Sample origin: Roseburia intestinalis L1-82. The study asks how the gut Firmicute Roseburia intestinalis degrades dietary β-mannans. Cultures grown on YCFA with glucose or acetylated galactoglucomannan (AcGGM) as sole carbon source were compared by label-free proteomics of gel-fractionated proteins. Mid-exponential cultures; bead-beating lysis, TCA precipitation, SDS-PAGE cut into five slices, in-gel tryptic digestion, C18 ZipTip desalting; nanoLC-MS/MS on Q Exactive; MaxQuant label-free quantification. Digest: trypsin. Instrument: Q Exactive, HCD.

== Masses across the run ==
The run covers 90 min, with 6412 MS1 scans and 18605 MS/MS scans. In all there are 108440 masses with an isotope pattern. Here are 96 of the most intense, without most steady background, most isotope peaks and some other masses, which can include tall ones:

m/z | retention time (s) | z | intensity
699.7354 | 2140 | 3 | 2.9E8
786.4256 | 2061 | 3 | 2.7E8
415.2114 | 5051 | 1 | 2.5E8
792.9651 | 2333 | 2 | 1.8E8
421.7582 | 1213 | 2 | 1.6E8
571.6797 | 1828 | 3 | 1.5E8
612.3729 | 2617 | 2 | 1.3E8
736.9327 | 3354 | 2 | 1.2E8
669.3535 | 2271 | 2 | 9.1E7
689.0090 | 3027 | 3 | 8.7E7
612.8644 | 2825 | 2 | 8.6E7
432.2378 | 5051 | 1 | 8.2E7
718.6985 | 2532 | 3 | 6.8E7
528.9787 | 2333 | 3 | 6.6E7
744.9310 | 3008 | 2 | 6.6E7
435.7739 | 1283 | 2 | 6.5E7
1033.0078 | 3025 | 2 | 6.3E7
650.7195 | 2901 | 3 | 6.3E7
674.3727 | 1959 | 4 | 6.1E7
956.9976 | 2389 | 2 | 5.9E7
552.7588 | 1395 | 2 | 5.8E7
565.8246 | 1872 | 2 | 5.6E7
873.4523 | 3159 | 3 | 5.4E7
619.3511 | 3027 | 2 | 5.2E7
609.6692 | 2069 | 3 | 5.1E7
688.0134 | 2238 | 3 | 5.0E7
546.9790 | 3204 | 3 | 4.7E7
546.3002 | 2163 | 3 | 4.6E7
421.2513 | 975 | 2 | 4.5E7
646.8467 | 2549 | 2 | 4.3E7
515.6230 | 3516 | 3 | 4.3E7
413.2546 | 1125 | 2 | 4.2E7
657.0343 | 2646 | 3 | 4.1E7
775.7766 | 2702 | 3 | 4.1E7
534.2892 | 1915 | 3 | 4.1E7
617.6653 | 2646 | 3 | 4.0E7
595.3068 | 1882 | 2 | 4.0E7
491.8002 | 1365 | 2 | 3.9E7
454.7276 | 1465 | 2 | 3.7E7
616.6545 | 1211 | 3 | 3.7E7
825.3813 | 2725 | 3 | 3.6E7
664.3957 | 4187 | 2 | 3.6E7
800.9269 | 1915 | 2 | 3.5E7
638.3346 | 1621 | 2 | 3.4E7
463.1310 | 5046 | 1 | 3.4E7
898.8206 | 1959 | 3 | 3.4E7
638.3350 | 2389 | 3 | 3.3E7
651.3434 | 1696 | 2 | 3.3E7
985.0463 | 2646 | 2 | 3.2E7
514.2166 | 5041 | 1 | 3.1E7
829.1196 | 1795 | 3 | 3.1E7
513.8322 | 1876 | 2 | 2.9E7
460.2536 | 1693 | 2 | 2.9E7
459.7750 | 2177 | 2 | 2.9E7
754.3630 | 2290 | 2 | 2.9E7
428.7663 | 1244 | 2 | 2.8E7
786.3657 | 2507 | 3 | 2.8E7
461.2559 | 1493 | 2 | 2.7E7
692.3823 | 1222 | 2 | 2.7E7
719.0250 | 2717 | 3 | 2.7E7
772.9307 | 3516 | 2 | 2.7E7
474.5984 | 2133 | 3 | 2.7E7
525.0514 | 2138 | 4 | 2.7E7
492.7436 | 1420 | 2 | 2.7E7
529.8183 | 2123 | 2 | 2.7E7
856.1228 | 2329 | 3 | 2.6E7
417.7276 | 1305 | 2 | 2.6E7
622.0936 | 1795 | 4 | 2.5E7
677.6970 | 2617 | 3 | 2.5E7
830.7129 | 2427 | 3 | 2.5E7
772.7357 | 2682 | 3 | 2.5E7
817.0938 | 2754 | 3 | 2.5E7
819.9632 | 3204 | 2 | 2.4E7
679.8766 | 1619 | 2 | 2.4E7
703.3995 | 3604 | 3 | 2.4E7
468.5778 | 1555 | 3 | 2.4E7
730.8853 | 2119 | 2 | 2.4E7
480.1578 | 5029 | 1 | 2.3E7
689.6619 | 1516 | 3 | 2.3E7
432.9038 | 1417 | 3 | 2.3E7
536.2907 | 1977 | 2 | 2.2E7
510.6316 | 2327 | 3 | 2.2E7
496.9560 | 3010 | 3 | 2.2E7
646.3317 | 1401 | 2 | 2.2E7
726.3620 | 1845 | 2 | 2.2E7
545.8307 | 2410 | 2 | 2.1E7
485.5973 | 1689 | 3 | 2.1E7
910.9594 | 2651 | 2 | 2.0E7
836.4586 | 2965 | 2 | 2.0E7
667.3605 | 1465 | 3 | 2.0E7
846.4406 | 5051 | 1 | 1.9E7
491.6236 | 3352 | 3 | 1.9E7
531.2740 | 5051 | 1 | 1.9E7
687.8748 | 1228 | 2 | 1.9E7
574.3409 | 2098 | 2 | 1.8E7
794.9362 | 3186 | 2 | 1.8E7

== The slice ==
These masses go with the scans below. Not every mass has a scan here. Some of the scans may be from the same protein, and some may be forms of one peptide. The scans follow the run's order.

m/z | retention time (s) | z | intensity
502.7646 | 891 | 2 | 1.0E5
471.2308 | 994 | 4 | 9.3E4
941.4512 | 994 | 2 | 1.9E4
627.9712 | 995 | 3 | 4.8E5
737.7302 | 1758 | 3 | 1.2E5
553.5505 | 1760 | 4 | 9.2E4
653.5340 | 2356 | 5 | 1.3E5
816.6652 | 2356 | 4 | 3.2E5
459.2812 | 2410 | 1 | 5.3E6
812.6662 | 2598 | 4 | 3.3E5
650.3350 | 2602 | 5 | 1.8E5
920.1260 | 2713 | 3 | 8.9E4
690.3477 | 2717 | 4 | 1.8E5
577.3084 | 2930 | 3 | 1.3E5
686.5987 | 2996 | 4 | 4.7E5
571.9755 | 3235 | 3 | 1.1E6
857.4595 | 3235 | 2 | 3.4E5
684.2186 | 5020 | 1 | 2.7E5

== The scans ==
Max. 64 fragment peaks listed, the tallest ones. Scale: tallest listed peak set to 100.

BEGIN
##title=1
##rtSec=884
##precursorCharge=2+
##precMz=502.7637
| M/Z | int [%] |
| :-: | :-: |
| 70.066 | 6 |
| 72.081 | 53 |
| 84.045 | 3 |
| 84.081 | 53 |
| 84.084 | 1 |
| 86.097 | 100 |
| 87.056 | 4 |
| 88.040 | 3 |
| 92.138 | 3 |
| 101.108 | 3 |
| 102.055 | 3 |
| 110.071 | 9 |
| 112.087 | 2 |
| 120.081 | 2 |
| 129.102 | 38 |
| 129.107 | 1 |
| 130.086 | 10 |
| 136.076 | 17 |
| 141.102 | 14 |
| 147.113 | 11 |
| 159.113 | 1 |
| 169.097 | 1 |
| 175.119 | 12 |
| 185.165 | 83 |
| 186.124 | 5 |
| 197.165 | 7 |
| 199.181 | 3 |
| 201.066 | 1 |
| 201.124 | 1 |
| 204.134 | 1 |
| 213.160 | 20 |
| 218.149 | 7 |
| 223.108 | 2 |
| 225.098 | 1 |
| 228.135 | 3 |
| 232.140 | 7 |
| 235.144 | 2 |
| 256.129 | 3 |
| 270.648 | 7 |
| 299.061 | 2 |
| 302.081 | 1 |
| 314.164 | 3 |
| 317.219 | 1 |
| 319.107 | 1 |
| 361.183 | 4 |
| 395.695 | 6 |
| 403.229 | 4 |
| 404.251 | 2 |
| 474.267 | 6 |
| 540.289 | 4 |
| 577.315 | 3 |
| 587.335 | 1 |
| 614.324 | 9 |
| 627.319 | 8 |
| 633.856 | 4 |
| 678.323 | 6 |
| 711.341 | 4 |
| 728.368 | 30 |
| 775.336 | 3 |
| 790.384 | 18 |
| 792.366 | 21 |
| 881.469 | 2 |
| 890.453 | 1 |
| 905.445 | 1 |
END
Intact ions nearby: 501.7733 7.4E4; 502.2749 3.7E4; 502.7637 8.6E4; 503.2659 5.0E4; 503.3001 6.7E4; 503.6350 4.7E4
Top candidate: VINGM(+15.99)IEGR
Certainty: firm
Protein: Elongation factor Ts (tsf, C7GBS4)
Matched peaks:
72.081,imm V
84.045,imm E-H2O
86.097,imm L/I
87.056,imm N
102.055,imm E
112.087,imm R-NH3
175.119,y(1)
185.165,a(2)
213.160,b(2)
228.135,int(IN)
232.140,y(2)
319.107,int(NGM(+15.99))
361.183,y(3)
474.267,y(4)
614.324,y(6)-CH4SO
627.319,b(6)-NH3
678.323,y(6)
728.368,y(7)-CH4SO
775.336,y(7)-NH3
792.366,y(7)
905.445,y(8)

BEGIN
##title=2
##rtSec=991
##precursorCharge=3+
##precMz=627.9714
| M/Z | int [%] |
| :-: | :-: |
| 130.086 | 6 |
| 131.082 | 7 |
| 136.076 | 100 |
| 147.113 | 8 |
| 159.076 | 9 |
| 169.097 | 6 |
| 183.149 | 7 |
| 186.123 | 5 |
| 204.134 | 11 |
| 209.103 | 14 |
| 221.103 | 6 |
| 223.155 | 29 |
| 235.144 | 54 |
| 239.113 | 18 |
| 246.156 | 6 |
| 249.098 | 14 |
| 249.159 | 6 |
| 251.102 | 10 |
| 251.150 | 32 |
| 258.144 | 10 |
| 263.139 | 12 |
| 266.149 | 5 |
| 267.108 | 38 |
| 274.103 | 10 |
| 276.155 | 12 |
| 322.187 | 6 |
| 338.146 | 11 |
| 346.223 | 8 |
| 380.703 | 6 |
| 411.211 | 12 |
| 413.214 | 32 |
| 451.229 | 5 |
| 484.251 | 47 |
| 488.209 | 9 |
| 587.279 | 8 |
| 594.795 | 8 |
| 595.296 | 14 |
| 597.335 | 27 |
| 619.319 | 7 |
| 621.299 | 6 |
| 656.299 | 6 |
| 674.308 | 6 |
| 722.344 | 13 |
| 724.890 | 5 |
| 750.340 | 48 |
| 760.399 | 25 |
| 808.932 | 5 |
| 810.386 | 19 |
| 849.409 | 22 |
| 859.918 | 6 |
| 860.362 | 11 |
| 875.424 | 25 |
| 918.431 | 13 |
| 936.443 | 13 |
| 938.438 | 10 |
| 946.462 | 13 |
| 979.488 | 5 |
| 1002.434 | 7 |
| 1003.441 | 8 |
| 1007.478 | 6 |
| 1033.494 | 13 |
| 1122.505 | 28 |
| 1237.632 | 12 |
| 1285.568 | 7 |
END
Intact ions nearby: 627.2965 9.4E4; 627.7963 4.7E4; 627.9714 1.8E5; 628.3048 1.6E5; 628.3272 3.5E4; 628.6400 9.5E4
Top candidate: YVSRDEVSADYIAHEK
Certainty: firm
Protein: Elongation factor Ts (tsf, C7GBS4)
Matched peaks:
130.086,y(1)-NH3
131.082,int(SA-CO)
136.076,imm Y
147.113,y(1)
159.076,int(SA)
209.103,int(AH)
235.144,a(2)
239.113,int(HE-CO)
249.098,int(HE-H2O)
258.144,y(2)-H2O
263.139,b(2)
267.108,int(HE)
274.103,int(SAD)
276.155,y(2)
322.187,int(IAH)
338.146,int(AHE)
380.703,y(6)++
413.214,y(3)
451.229,int(IAHE)
484.251,y(4)
488.209,int(SRDE)
597.335,y(5)
621.299,b(5)
722.344,a(6)
750.340,b(6)
760.399,y(6)
810.386,y(14)++
849.409,b(7)
859.918,y(15)++
875.424,y(7)
918.431,b(8)-H2O
936.443,b(8)
946.462,y(8)
979.488,a(9)
1007.478,b(9)
1033.494,y(9)
1122.505,b(10)
1285.568,b(11)

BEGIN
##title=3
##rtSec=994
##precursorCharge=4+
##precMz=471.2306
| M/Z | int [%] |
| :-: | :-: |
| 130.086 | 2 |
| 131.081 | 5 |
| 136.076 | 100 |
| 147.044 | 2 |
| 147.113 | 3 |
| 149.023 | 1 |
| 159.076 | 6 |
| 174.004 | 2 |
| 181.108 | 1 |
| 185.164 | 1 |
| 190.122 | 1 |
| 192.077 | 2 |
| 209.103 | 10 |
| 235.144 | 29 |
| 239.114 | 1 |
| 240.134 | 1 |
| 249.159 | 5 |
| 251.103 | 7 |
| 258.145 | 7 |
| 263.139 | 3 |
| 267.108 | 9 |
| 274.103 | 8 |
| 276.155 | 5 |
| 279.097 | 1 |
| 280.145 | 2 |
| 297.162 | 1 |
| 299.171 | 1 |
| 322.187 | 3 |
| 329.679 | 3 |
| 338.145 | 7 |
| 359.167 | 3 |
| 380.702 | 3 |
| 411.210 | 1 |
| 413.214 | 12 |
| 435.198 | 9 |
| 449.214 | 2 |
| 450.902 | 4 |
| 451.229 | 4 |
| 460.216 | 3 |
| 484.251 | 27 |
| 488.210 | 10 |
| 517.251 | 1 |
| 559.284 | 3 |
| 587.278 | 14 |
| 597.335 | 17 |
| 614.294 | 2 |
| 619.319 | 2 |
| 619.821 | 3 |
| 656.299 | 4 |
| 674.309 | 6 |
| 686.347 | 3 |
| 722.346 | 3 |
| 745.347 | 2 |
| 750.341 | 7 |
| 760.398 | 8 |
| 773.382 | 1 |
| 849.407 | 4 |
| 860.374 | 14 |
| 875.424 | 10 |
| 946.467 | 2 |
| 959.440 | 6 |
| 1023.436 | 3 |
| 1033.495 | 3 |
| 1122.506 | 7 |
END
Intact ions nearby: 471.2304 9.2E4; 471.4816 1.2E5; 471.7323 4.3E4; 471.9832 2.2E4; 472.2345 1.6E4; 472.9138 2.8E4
Same neutral mass as scan 2, at another charge and at about the same time. The peaks in common include scan 2's y(3), y(4), y(5), y(6), y(6)++, y(7), y(8) and y(9).
Top candidate: YVSRDEVSADYIAHEK
Certainty: firm
Protein: Elongation factor Ts (tsf, C7GBS4)
Matched peaks:
130.086,y(1)-NH3
131.081,int(SA-CO)
136.076,imm Y
147.113,y(1)
159.076,int(SA)
181.108,int(AH-CO)
209.103,int(AH)
235.144,a(2)
239.114,int(HE-CO)
251.103,int(DY-CO)
258.145,y(2)-H2O
263.139,b(2)
267.108,int(HE)
274.103,int(SAD)
276.155,y(2)
279.097,int(DY)
299.171,y(5)++
322.187,int(IAH)
338.145,int(AHE)
359.167,int(SRD)
380.702,y(6)++
413.214,y(3)
451.229,int(IAHE)
460.216,b(8)-NH3++
484.251,y(4)
488.210,int(SRDE)
517.251,y(9)++
597.335,y(5)
722.346,a(6)
750.341,b(6)
760.398,y(6)
849.407,b(7)
875.424,y(7)
946.467,y(8)
1033.495,y(9)
1122.506,b(10)

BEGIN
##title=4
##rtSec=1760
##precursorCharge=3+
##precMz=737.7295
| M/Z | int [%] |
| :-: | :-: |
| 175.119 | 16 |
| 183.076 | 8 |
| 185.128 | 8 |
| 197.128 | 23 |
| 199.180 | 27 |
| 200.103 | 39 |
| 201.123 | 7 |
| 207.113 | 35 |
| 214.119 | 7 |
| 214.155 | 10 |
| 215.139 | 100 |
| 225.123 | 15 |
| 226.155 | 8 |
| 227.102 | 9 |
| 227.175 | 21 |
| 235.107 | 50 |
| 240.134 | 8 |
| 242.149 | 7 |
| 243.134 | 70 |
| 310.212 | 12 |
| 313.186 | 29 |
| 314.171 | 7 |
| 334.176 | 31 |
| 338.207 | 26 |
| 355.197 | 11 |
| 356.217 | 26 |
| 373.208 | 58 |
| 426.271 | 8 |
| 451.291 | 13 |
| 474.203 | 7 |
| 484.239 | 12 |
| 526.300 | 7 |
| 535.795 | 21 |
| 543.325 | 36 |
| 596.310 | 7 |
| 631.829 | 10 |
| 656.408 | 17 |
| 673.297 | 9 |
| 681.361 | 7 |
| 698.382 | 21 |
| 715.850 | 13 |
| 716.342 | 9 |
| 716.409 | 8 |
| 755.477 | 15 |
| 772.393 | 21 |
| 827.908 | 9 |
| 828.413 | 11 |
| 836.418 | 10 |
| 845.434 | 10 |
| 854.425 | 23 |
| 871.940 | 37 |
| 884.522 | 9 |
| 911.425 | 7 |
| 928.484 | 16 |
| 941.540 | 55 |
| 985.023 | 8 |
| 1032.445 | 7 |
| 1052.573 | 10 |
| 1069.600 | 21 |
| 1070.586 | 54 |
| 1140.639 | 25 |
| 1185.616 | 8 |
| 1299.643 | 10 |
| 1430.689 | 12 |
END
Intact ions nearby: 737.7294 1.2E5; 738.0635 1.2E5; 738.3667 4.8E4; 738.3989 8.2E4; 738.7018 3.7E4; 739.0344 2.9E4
Top candidate: EILLAQIMNDPKESQKPEK
Certainty: firm
Protein: Elongation factor Ts (tsf, C7GBS4)
Matched peaks:
185.128,int(LA)
199.180,int(IL-CO)
200.103,int(AQ)
215.139,a(2)
225.123,b(2)-H2O
226.155,int(PK)
227.102,int(PE)
227.175,int(IL)
242.149,y(4)-H2O++
243.134,b(2)
313.186,int(LAQ)
338.207,b(3)-H2O
355.197,y(3)-H2O
356.217,b(3)
373.208,y(3)
426.271,int(LLAQ)
451.291,b(4)-H2O
474.203,int(IMND)
535.795,y(9)++
698.382,y(6)-H2O
715.850,y(12)++
772.393,y(13)++
827.908,y(14)-NH3++
828.413,y(7)-NH3
836.418,y(14)++
845.434,y(7)
871.940,y(15)++
928.484,y(16)++
985.023,y(17)++
1052.573,y(9)-H2O
1070.586,y(9)
1185.616,y(10)
1299.643,y(11)
1430.689,y(12)

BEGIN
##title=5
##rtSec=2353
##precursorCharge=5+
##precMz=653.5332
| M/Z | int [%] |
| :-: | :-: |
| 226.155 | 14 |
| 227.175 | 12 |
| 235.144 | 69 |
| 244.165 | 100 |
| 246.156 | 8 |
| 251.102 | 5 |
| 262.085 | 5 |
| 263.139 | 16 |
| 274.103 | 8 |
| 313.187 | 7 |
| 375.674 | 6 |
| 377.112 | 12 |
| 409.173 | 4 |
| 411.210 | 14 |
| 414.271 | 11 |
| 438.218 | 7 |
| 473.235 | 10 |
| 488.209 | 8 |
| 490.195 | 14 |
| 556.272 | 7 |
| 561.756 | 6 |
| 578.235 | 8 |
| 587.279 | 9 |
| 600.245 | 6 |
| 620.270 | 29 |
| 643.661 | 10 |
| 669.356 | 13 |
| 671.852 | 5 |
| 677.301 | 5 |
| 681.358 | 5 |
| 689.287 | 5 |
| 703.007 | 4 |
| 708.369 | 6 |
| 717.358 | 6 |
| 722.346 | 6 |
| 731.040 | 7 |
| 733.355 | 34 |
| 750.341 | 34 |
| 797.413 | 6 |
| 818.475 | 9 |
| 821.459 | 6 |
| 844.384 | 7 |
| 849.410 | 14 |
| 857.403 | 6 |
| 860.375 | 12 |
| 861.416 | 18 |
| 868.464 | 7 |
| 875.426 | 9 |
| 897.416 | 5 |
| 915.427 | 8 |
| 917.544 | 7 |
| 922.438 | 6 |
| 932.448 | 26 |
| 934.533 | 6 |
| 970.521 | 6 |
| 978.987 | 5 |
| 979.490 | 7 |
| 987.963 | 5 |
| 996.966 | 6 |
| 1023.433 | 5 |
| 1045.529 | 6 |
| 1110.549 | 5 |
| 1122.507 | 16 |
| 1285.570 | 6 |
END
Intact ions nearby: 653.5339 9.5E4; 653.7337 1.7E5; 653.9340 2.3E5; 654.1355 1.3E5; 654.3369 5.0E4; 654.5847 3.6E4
Compared with scan 3, this peptide measures about 1381.74 Da heavier. Recurring here: scan 3's b(2), b(6), b(7) and b(10).
Top candidate: YVSRDEVSADYIAHEKEILLAQIM(+15.99)NDPK
Certainty: good
Protein: Elongation factor Ts (tsf, C7GBS4)
Matched peaks:
226.155,y(2)-H2O
227.175,int(IL)
235.144,a(2)
244.165,y(2)
262.085,int(M(+15.99)N)
263.139,b(2)
274.103,int(SAD)
313.187,int(LAQ)
375.674,b(6)++
377.112,int(M(+15.99)ND)
473.235,y(4)
488.209,int(SRDE)
490.195,int(IM(+15.99)ND)
556.272,y(5)-CH4SO
561.756,b(10)++
620.270,y(5)
669.356,y(6)-CH4SO
722.346,a(6)
733.355,y(6)
750.341,b(6)
797.413,y(7)-CH4SO
844.384,y(7)-NH3
849.410,b(7)
861.416,y(7)
915.427,y(8)-NH3
932.448,y(8)
987.963,b(17)-H2O++
996.966,b(17)++
1045.529,y(9)
1122.507,b(10)
1285.570,b(11)

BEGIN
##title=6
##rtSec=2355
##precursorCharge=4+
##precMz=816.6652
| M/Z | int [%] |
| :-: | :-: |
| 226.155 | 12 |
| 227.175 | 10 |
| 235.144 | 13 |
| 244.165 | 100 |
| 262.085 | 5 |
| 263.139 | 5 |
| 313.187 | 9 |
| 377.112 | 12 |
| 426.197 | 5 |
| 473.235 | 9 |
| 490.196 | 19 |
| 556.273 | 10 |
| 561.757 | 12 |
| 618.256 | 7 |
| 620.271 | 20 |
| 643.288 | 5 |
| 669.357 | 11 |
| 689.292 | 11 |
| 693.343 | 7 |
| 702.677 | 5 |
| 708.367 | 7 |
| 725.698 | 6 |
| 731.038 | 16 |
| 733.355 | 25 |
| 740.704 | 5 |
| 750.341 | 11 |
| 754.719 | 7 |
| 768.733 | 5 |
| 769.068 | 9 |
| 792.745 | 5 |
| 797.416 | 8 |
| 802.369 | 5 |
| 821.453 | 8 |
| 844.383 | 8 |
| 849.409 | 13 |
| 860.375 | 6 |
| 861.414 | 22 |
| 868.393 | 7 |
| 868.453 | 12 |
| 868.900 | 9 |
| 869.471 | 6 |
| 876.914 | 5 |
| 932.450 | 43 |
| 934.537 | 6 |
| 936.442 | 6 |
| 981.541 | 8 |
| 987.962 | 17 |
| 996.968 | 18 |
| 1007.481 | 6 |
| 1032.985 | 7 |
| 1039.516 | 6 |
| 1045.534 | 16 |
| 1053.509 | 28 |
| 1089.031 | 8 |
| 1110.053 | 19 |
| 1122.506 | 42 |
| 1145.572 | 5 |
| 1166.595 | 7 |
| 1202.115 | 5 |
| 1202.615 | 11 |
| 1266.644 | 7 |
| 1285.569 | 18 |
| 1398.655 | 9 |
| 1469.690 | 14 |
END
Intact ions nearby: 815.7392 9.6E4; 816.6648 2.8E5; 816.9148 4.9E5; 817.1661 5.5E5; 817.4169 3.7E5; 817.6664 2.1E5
The same neutral mass as scan 5, at another charge and at about the same time. The peaks in common include that scan's b(17)++, y(2), y(4), y(5), y(6), y(7), y(8) and y(9).
Top candidate: YVSRDEVSADYIAHEKEILLAQIM(+15.99)NDPK
Certainty: firm
Protein: Elongation factor Ts (tsf, C7GBS4)
Matched peaks:
226.155,y(2)-H2O
227.175,int(IL)
235.144,a(2)
244.165,y(2)
262.085,int(M(+15.99)N)
263.139,b(2)
313.187,int(LAQ)
377.112,int(M(+15.99)ND)
473.235,y(4)
490.196,int(IM(+15.99)ND)
556.273,y(5)-CH4SO
561.757,b(10)++
620.271,y(5)
643.288,b(11)++
669.357,y(6)-CH4SO
702.677,b(18)+++
733.355,y(6)
750.341,b(6)
797.416,y(7)-CH4SO
844.383,y(7)-NH3
849.409,b(7)
861.414,y(7)
868.393,b(15)++
868.453,y(8)-CH4SO
868.900,b(15)++ isotope
932.450,y(8)
936.442,b(8)
981.541,y(9)-CH4SO
987.962,b(17)-H2O++
996.968,b(17)++
1007.481,b(9)
1045.534,y(9)
1053.509,b(18)++
1110.053,b(19)++
1122.506,b(10)
1166.595,b(20)++
1202.115,b(21)++
1202.615,b(21)++ isotope
1285.569,b(11)
1398.655,b(12)
1469.690,b(13)

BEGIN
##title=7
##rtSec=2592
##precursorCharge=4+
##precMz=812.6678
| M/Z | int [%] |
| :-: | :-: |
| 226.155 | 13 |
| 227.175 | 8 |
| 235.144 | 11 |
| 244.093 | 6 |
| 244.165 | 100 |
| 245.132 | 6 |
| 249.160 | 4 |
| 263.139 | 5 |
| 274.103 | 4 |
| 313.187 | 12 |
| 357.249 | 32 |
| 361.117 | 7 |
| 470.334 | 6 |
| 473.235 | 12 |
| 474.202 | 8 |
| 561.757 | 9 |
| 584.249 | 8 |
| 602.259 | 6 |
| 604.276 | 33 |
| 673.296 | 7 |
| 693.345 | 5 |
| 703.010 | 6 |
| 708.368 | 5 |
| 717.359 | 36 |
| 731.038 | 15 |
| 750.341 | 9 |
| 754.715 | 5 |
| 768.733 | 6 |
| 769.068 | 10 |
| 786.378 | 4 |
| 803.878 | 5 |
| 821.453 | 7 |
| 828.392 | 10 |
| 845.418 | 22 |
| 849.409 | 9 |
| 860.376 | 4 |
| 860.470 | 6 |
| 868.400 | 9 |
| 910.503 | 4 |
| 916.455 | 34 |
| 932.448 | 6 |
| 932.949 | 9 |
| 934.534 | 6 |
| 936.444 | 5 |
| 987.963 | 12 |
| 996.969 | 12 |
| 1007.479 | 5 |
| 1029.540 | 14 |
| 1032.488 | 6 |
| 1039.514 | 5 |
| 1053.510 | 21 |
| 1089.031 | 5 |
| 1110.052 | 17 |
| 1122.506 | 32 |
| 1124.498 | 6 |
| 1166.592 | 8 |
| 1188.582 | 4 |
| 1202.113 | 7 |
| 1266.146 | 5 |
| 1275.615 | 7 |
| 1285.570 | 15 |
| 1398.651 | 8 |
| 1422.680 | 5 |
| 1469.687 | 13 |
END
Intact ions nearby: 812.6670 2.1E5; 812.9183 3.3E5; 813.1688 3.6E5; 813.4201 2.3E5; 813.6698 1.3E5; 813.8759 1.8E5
Compared with scan 5, the neutral mass is about 15.99 Da lighter. Shared peaks include that scan's b(6), b(7), b(10), b(10)++, b(11), b(17)++, y(2) and y(4). Moved by the same mass: scan 5's y(5) to 604.276, y(6) to 717.359, y(7) to 845.418, y(8) to 916.455, y(9) to 1029.540.
Top candidate: YVSRDEVSADYIAHEKEILLAQIMNDPK
Certainty: firm
Protein: Elongation factor Ts (tsf, C7GBS4)
Matched peaks:
226.155,y(2)-H2O
227.175,int(IL)
235.144,a(2)
244.165,y(2)
245.132,b(2)-H2O
263.139,b(2)
274.103,int(SAD)
313.187,int(LAQ)
361.117,int(MND)
473.235,y(4)
474.202,int(IMND)
561.757,b(10)++
604.276,y(5)
717.359,y(6)
750.341,b(6)
803.878,b(14)++
821.453,y(14)++
828.392,y(7)-NH3
845.418,y(7)
849.409,b(7)
868.400,b(15)++
916.455,y(8)
932.448,b(16)++
932.949,b(16)++ isotope
936.444,b(8)
987.963,b(17)-H2O++
996.969,b(17)++
1007.479,b(9)
1029.540,y(9)
1053.510,b(18)++
1110.052,b(19)++
1122.506,b(10)
1166.592,b(20)++
1202.113,b(21)++
1266.146,b(22)++
1285.570,b(11)
1398.651,b(12)
1469.687,b(13)

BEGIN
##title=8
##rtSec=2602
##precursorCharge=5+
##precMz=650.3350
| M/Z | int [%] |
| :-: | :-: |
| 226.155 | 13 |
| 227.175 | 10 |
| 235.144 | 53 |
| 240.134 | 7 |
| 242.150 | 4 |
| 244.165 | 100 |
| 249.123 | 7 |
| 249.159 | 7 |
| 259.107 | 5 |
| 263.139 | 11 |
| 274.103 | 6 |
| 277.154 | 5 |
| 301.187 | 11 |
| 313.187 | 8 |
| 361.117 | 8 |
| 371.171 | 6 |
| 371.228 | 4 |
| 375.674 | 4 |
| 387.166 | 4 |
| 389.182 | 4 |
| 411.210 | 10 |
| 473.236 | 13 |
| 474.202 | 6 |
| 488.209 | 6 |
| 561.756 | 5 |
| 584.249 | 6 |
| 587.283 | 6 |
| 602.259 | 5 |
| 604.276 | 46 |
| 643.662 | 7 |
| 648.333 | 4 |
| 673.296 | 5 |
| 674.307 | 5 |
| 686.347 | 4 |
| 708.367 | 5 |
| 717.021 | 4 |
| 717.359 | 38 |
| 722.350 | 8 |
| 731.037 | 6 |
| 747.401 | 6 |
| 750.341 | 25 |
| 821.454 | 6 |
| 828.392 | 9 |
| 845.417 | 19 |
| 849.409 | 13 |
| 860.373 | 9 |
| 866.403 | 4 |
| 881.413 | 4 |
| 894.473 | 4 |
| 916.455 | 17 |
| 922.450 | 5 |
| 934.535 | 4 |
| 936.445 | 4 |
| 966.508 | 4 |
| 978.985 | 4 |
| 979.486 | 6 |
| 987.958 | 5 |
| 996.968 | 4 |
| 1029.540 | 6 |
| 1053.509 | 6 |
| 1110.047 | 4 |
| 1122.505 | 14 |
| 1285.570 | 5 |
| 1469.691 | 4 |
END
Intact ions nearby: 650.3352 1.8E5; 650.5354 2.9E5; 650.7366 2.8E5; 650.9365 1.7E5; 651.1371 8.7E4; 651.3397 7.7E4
The same neutral mass as scan 7, in a different charge state and at about the same time. The peaks in common include scan 7's y(2), y(4), y(5), y(6), y(7), y(8), y(9) and y(14)++.
Top candidate: YVSRDEVSADYIAHEKEILLAQIMNDPK
Certainty: firm
Protein: Elongation factor Ts (tsf, C7GBS4)
Matched peaks:
226.155,y(2)-H2O
227.175,int(IL)
235.144,a(2)
242.150,int(QI)
244.165,y(2)
249.159,int(YI-CO)
263.139,b(2)
274.103,int(SAD)
277.154,int(YI)
313.187,int(LAQ)
361.117,int(MND)
371.228,int(KEI)
375.674,b(6)++
473.236,y(4)
474.202,int(IMND)
488.209,int(SRDE)
561.756,b(10)++
604.276,y(5)
717.359,y(6)
722.350,a(6)
750.341,b(6)
821.454,y(14)++
828.392,y(7)-NH3
845.417,y(7)
849.409,b(7)
916.455,y(8)
936.445,b(8)
987.958,b(17)-H2O++
996.968,b(17)++
1029.540,y(9)
1053.509,b(18)++
1110.047,b(19)++
1122.505,b(10)
1285.570,b(11)
1469.691,b(13)
Probable co-eluting peptide: EFGAFVEFAPGK, 2+, precursor 649.83. Ions: y(3) 301.187, y(6) 648.333, y(7) 747.401, y(8) 894.473

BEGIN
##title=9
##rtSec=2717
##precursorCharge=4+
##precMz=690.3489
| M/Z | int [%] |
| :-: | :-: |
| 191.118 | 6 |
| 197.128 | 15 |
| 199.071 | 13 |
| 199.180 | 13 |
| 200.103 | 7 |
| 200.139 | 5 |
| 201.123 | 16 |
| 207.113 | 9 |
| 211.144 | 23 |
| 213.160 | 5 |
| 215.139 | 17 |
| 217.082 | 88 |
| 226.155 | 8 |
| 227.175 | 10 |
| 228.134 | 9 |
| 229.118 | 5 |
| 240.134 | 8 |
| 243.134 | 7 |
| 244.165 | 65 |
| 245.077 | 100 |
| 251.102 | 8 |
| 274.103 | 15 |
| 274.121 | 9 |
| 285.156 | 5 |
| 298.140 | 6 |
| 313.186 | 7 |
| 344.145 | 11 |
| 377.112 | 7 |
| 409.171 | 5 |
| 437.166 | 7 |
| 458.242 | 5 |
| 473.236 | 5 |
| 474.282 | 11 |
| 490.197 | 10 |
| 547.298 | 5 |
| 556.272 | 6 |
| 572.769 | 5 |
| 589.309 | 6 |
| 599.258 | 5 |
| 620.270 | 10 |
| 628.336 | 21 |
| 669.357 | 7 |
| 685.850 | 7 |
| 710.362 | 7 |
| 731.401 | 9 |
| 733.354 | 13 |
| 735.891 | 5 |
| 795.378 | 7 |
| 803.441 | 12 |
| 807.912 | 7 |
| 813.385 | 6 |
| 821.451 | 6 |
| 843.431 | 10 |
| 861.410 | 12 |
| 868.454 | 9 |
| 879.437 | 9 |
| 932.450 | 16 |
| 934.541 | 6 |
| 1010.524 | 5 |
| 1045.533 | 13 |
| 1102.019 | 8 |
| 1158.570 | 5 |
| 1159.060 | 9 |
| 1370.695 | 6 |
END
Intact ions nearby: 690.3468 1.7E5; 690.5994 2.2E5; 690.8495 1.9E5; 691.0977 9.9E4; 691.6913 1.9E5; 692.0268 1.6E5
Compared with scan 5, the neutral mass is about 505.26 Da lighter. Shared peaks include scan 5's y(2), y(4), y(5), y(6), y(7), y(8) and y(9). Moved by the same mass: that scan's b(6) to 245.077 (b(2) here), b(7) to 344.145 (b(3) here).
Top candidate: DEVSADYIAHEKEILLAQIM(+15.99)NDPK
Certainty: good
Protein: Elongation factor Ts (tsf, C7GBS4)
Matched peaks:
199.180,int(IL-CO)
200.103,int(AQ)
201.123,int(EV-CO)
215.139,int(EI-CO)
217.082,a(2)
226.155,y(2)-H2O
227.175,int(IL)
229.118,int(EV)
243.134,int(EI)
244.165,y(2)
245.077,b(2)
274.103,int(SAD)
313.186,int(LAQ)
344.145,b(3)
377.112,int(M(+15.99)ND)
437.166,int(SADY)
473.236,y(4)
490.197,int(IM(+15.99)ND)
556.272,y(5)-CH4SO
620.270,y(5)
669.357,y(6)-CH4SO
733.354,y(6)
861.410,y(7)
868.454,y(8)-CH4SO
932.450,y(8)
1045.533,y(9)

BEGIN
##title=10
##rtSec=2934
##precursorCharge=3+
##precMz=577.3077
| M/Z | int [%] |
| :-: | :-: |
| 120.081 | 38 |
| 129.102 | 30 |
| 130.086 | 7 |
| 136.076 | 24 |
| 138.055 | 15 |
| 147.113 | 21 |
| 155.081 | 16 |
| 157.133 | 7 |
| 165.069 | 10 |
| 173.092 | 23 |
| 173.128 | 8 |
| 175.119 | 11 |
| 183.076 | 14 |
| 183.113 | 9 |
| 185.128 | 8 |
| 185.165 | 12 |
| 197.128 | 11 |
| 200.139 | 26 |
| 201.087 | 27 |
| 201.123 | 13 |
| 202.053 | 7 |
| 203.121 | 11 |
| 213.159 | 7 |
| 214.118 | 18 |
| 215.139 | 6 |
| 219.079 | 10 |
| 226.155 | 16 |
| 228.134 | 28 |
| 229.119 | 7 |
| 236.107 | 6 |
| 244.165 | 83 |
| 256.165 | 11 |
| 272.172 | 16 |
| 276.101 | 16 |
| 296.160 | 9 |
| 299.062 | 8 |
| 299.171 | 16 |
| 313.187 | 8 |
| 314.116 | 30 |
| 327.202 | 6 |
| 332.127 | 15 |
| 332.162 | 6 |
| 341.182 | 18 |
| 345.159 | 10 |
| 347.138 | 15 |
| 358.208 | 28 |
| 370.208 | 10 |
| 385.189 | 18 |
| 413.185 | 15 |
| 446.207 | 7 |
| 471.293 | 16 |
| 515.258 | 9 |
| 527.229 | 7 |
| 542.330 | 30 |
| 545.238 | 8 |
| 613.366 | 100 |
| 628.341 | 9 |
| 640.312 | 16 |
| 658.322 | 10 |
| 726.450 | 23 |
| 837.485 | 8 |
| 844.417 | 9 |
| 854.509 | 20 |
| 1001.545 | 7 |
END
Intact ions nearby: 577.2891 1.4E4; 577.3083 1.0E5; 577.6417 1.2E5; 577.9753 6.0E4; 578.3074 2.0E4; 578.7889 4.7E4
Top candidate: EAMVNIAM(+15.99)QIAALNPK
Certainty: firm
Protein: Elongation factor Ts (tsf, C7GBS4)
Matched peaks:
129.102,y(1)-H2O
130.086,y(1)-NH3
147.113,y(1)
157.133,int(IA-CO)
173.092,a(2)
183.076,b(2)-H2O
185.128,int(IA)
200.139,int(NI-CO)
201.087,b(2)
214.118,int(VN)
219.079,int(AM(+15.99))
226.155,y(2)-H2O
228.134,int(NI)
244.165,y(2)
256.165,int(IAA)
276.101,int(M(+15.99)Q)
299.171,int(NIA)
313.187,int(QIA)
314.116,b(3)-H2O
327.202,int(VNI)
332.127,b(3)
332.162,int(IAM(+15.99))
341.182,y(3)-NH3
345.159,int(MVN)
347.138,int(AM(+15.99)Q)
358.208,y(3)
370.208,int(AALN)
413.185,b(4)-H2O
446.207,int(NIAM(+15.99))
471.293,y(4)
527.229,b(5)-H2O
542.330,y(5)
545.238,b(5)
613.366,y(6)
640.312,b(6)-H2O
658.322,b(6)
726.450,y(7)
837.485,y(8)-NH3
854.509,y(8)
1001.545,y(9)

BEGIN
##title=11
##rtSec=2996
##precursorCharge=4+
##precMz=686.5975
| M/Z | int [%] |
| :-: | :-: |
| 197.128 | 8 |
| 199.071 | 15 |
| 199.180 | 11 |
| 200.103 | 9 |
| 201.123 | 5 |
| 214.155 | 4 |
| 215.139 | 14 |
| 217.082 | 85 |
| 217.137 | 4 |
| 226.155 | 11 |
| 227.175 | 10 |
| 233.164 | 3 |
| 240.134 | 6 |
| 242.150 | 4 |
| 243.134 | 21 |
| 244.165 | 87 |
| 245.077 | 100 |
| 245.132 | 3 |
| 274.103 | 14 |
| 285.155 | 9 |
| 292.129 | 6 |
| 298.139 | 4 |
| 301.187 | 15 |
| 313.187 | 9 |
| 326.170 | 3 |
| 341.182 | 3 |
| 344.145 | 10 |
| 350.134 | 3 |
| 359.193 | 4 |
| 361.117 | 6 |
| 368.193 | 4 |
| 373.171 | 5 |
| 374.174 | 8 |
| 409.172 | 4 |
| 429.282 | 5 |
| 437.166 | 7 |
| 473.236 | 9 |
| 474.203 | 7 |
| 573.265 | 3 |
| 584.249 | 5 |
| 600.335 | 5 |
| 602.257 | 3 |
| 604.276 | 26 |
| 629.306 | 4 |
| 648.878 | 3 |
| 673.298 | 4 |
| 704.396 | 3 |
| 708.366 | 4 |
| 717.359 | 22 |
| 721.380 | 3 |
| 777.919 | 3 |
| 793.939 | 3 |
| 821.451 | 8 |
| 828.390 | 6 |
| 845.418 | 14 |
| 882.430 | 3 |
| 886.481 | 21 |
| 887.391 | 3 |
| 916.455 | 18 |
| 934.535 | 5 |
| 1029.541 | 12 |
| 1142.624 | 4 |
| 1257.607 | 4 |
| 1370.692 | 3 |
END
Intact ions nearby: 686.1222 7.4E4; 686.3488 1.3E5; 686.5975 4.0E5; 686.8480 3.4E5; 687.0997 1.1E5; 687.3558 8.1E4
Top candidate: DEVSADYIAHEKEILLAQIMNDPK as its M+1 isotope
Certainty: firm
Protein: Elongation factor Ts (tsf, C7GBS4)
Matched peaks:
199.180,int(IL-CO)
200.103,int(AQ)
214.155,int(QI-CO)
215.139,int(EI-CO)
217.082,a(2)
217.137,int(IM-CO)
226.155,y(2)-H2O
227.175,int(IL)
242.150,int(QI)
243.134,int(EI)
244.165,y(2)
245.077,b(2)
245.132,int(IM)
274.103,int(SAD)
313.187,int(LAQ)
341.182,y(3)-H2O
344.145,b(3)
350.134,int(ADY)
359.193,y(3)
361.117,int(MND)
373.171,int(VSAD)
437.166,int(SADY)
473.236,y(4)
474.203,int(IMND)
604.276,y(5)
717.359,y(6)
821.451,y(14)++
828.390,y(7)-NH3
845.418,y(7)
916.455,y(8)
1029.541,y(9)
1142.624,y(10)

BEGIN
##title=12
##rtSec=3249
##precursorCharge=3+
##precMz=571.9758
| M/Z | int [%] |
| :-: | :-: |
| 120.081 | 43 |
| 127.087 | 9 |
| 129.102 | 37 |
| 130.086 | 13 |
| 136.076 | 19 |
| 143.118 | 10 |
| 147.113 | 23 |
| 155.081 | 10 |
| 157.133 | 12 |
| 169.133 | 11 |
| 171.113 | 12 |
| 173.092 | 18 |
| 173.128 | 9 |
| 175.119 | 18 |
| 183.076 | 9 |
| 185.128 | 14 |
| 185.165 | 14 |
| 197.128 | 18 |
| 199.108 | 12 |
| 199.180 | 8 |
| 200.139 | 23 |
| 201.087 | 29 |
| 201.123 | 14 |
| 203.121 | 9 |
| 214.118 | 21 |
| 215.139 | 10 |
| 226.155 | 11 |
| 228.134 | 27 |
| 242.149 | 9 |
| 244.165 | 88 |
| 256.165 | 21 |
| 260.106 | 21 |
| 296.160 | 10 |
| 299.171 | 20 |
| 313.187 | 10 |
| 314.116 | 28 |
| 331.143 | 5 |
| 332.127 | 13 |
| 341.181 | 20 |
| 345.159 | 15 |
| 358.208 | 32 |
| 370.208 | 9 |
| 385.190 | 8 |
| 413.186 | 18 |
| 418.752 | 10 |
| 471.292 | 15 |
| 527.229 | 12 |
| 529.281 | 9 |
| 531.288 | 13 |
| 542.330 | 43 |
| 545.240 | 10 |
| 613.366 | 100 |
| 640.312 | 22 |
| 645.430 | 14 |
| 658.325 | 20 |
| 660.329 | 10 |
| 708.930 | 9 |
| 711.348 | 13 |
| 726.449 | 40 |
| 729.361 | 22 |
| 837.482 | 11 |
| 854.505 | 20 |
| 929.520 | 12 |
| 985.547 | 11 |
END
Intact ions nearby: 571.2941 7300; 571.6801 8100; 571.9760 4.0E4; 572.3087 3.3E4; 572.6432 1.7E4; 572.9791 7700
Compared with scan 10, this peptide measures about 16.00 Da lighter. Recurring here: scan 10's y(1), y(2), y(3), y(4), y(5), y(6), y(7) and y(8). Shifted by that mass: that scan's y(9) to 985.547.
Top candidate: EAMVNIAMQIAALNPK
Certainty: firm
Protein: Elongation factor Ts (tsf, C7GBS4)
Matched peaks:
129.102,y(1)-H2O
130.086,y(1)-NH3
147.113,y(1)
157.133,int(IA-CO)
173.092,a(2)
183.076,b(2)-H2O
185.128,int(IA)
200.139,int(NI-CO)
201.087,b(2)
214.118,int(VN)
226.155,y(2)-H2O
228.134,int(NI)
242.149,int(QI)
244.165,y(2)
256.165,int(IAA)
260.106,int(MQ)
299.171,int(NIA)
313.187,int(QIA)
314.116,b(3)-H2O
331.143,int(AMQ)
332.127,b(3)
341.181,y(3)-NH3
345.159,int(MVN)
358.208,y(3)
370.208,int(AALN)
413.186,b(4)-H2O
471.292,y(4)
527.229,b(5)-H2O
542.330,y(5)
545.240,b(5)
613.366,y(6)
640.312,b(6)-H2O
658.325,b(6)
711.348,b(7)-H2O
726.449,y(7)
729.361,b(7)
837.482,y(8)-NH3
854.505,y(8)
985.547,y(9)

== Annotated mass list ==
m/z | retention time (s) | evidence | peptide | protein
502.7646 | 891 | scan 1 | VINGM(+15.99)IEGR | tsf
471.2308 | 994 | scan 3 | YVSRDEVSADYIAHEK | tsf
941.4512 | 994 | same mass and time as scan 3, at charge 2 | YVSRDEVSADYIAHEK | tsf
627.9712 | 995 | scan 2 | YVSRDEVSADYIAHEK | tsf
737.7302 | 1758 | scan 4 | EILLAQIMNDPKESQKPEK | tsf
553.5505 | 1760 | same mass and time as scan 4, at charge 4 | EILLAQIMNDPKESQKPEK | tsf
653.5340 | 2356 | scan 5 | YVSRDEVSADYIAHEKEILLAQIM(+15.99)NDPK | tsf
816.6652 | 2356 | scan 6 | YVSRDEVSADYIAHEKEILLAQIM(+15.99)NDPK | tsf
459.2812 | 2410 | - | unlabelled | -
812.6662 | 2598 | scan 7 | YVSRDEVSADYIAHEKEILLAQIMNDPK | tsf
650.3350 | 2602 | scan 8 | YVSRDEVSADYIAHEKEILLAQIMNDPK | tsf
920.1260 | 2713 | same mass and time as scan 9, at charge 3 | DEVSADYIAHEKEILLAQIM(+15.99)NDPK | tsf
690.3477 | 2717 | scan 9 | DEVSADYIAHEKEILLAQIM(+15.99)NDPK | tsf
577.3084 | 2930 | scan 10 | EAMVNIAM(+15.99)QIAALNPK | tsf
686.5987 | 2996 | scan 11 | DEVSADYIAHEKEILLAQIMNDPK as its M+1 isotope | tsf
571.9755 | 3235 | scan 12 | EAMVNIAMQIAALNPK | tsf
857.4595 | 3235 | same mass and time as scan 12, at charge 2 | EAMVNIAMQIAALNPK | tsf
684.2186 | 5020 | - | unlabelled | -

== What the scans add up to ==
- Scans 1, 2, 3, 4, 5, 6, 7, 8, 9, 10, 11 and 12: 6 peptides of Elongation factor Ts (tsf, C7GBS4). These scans cover residues 181-240 of its 311 residues.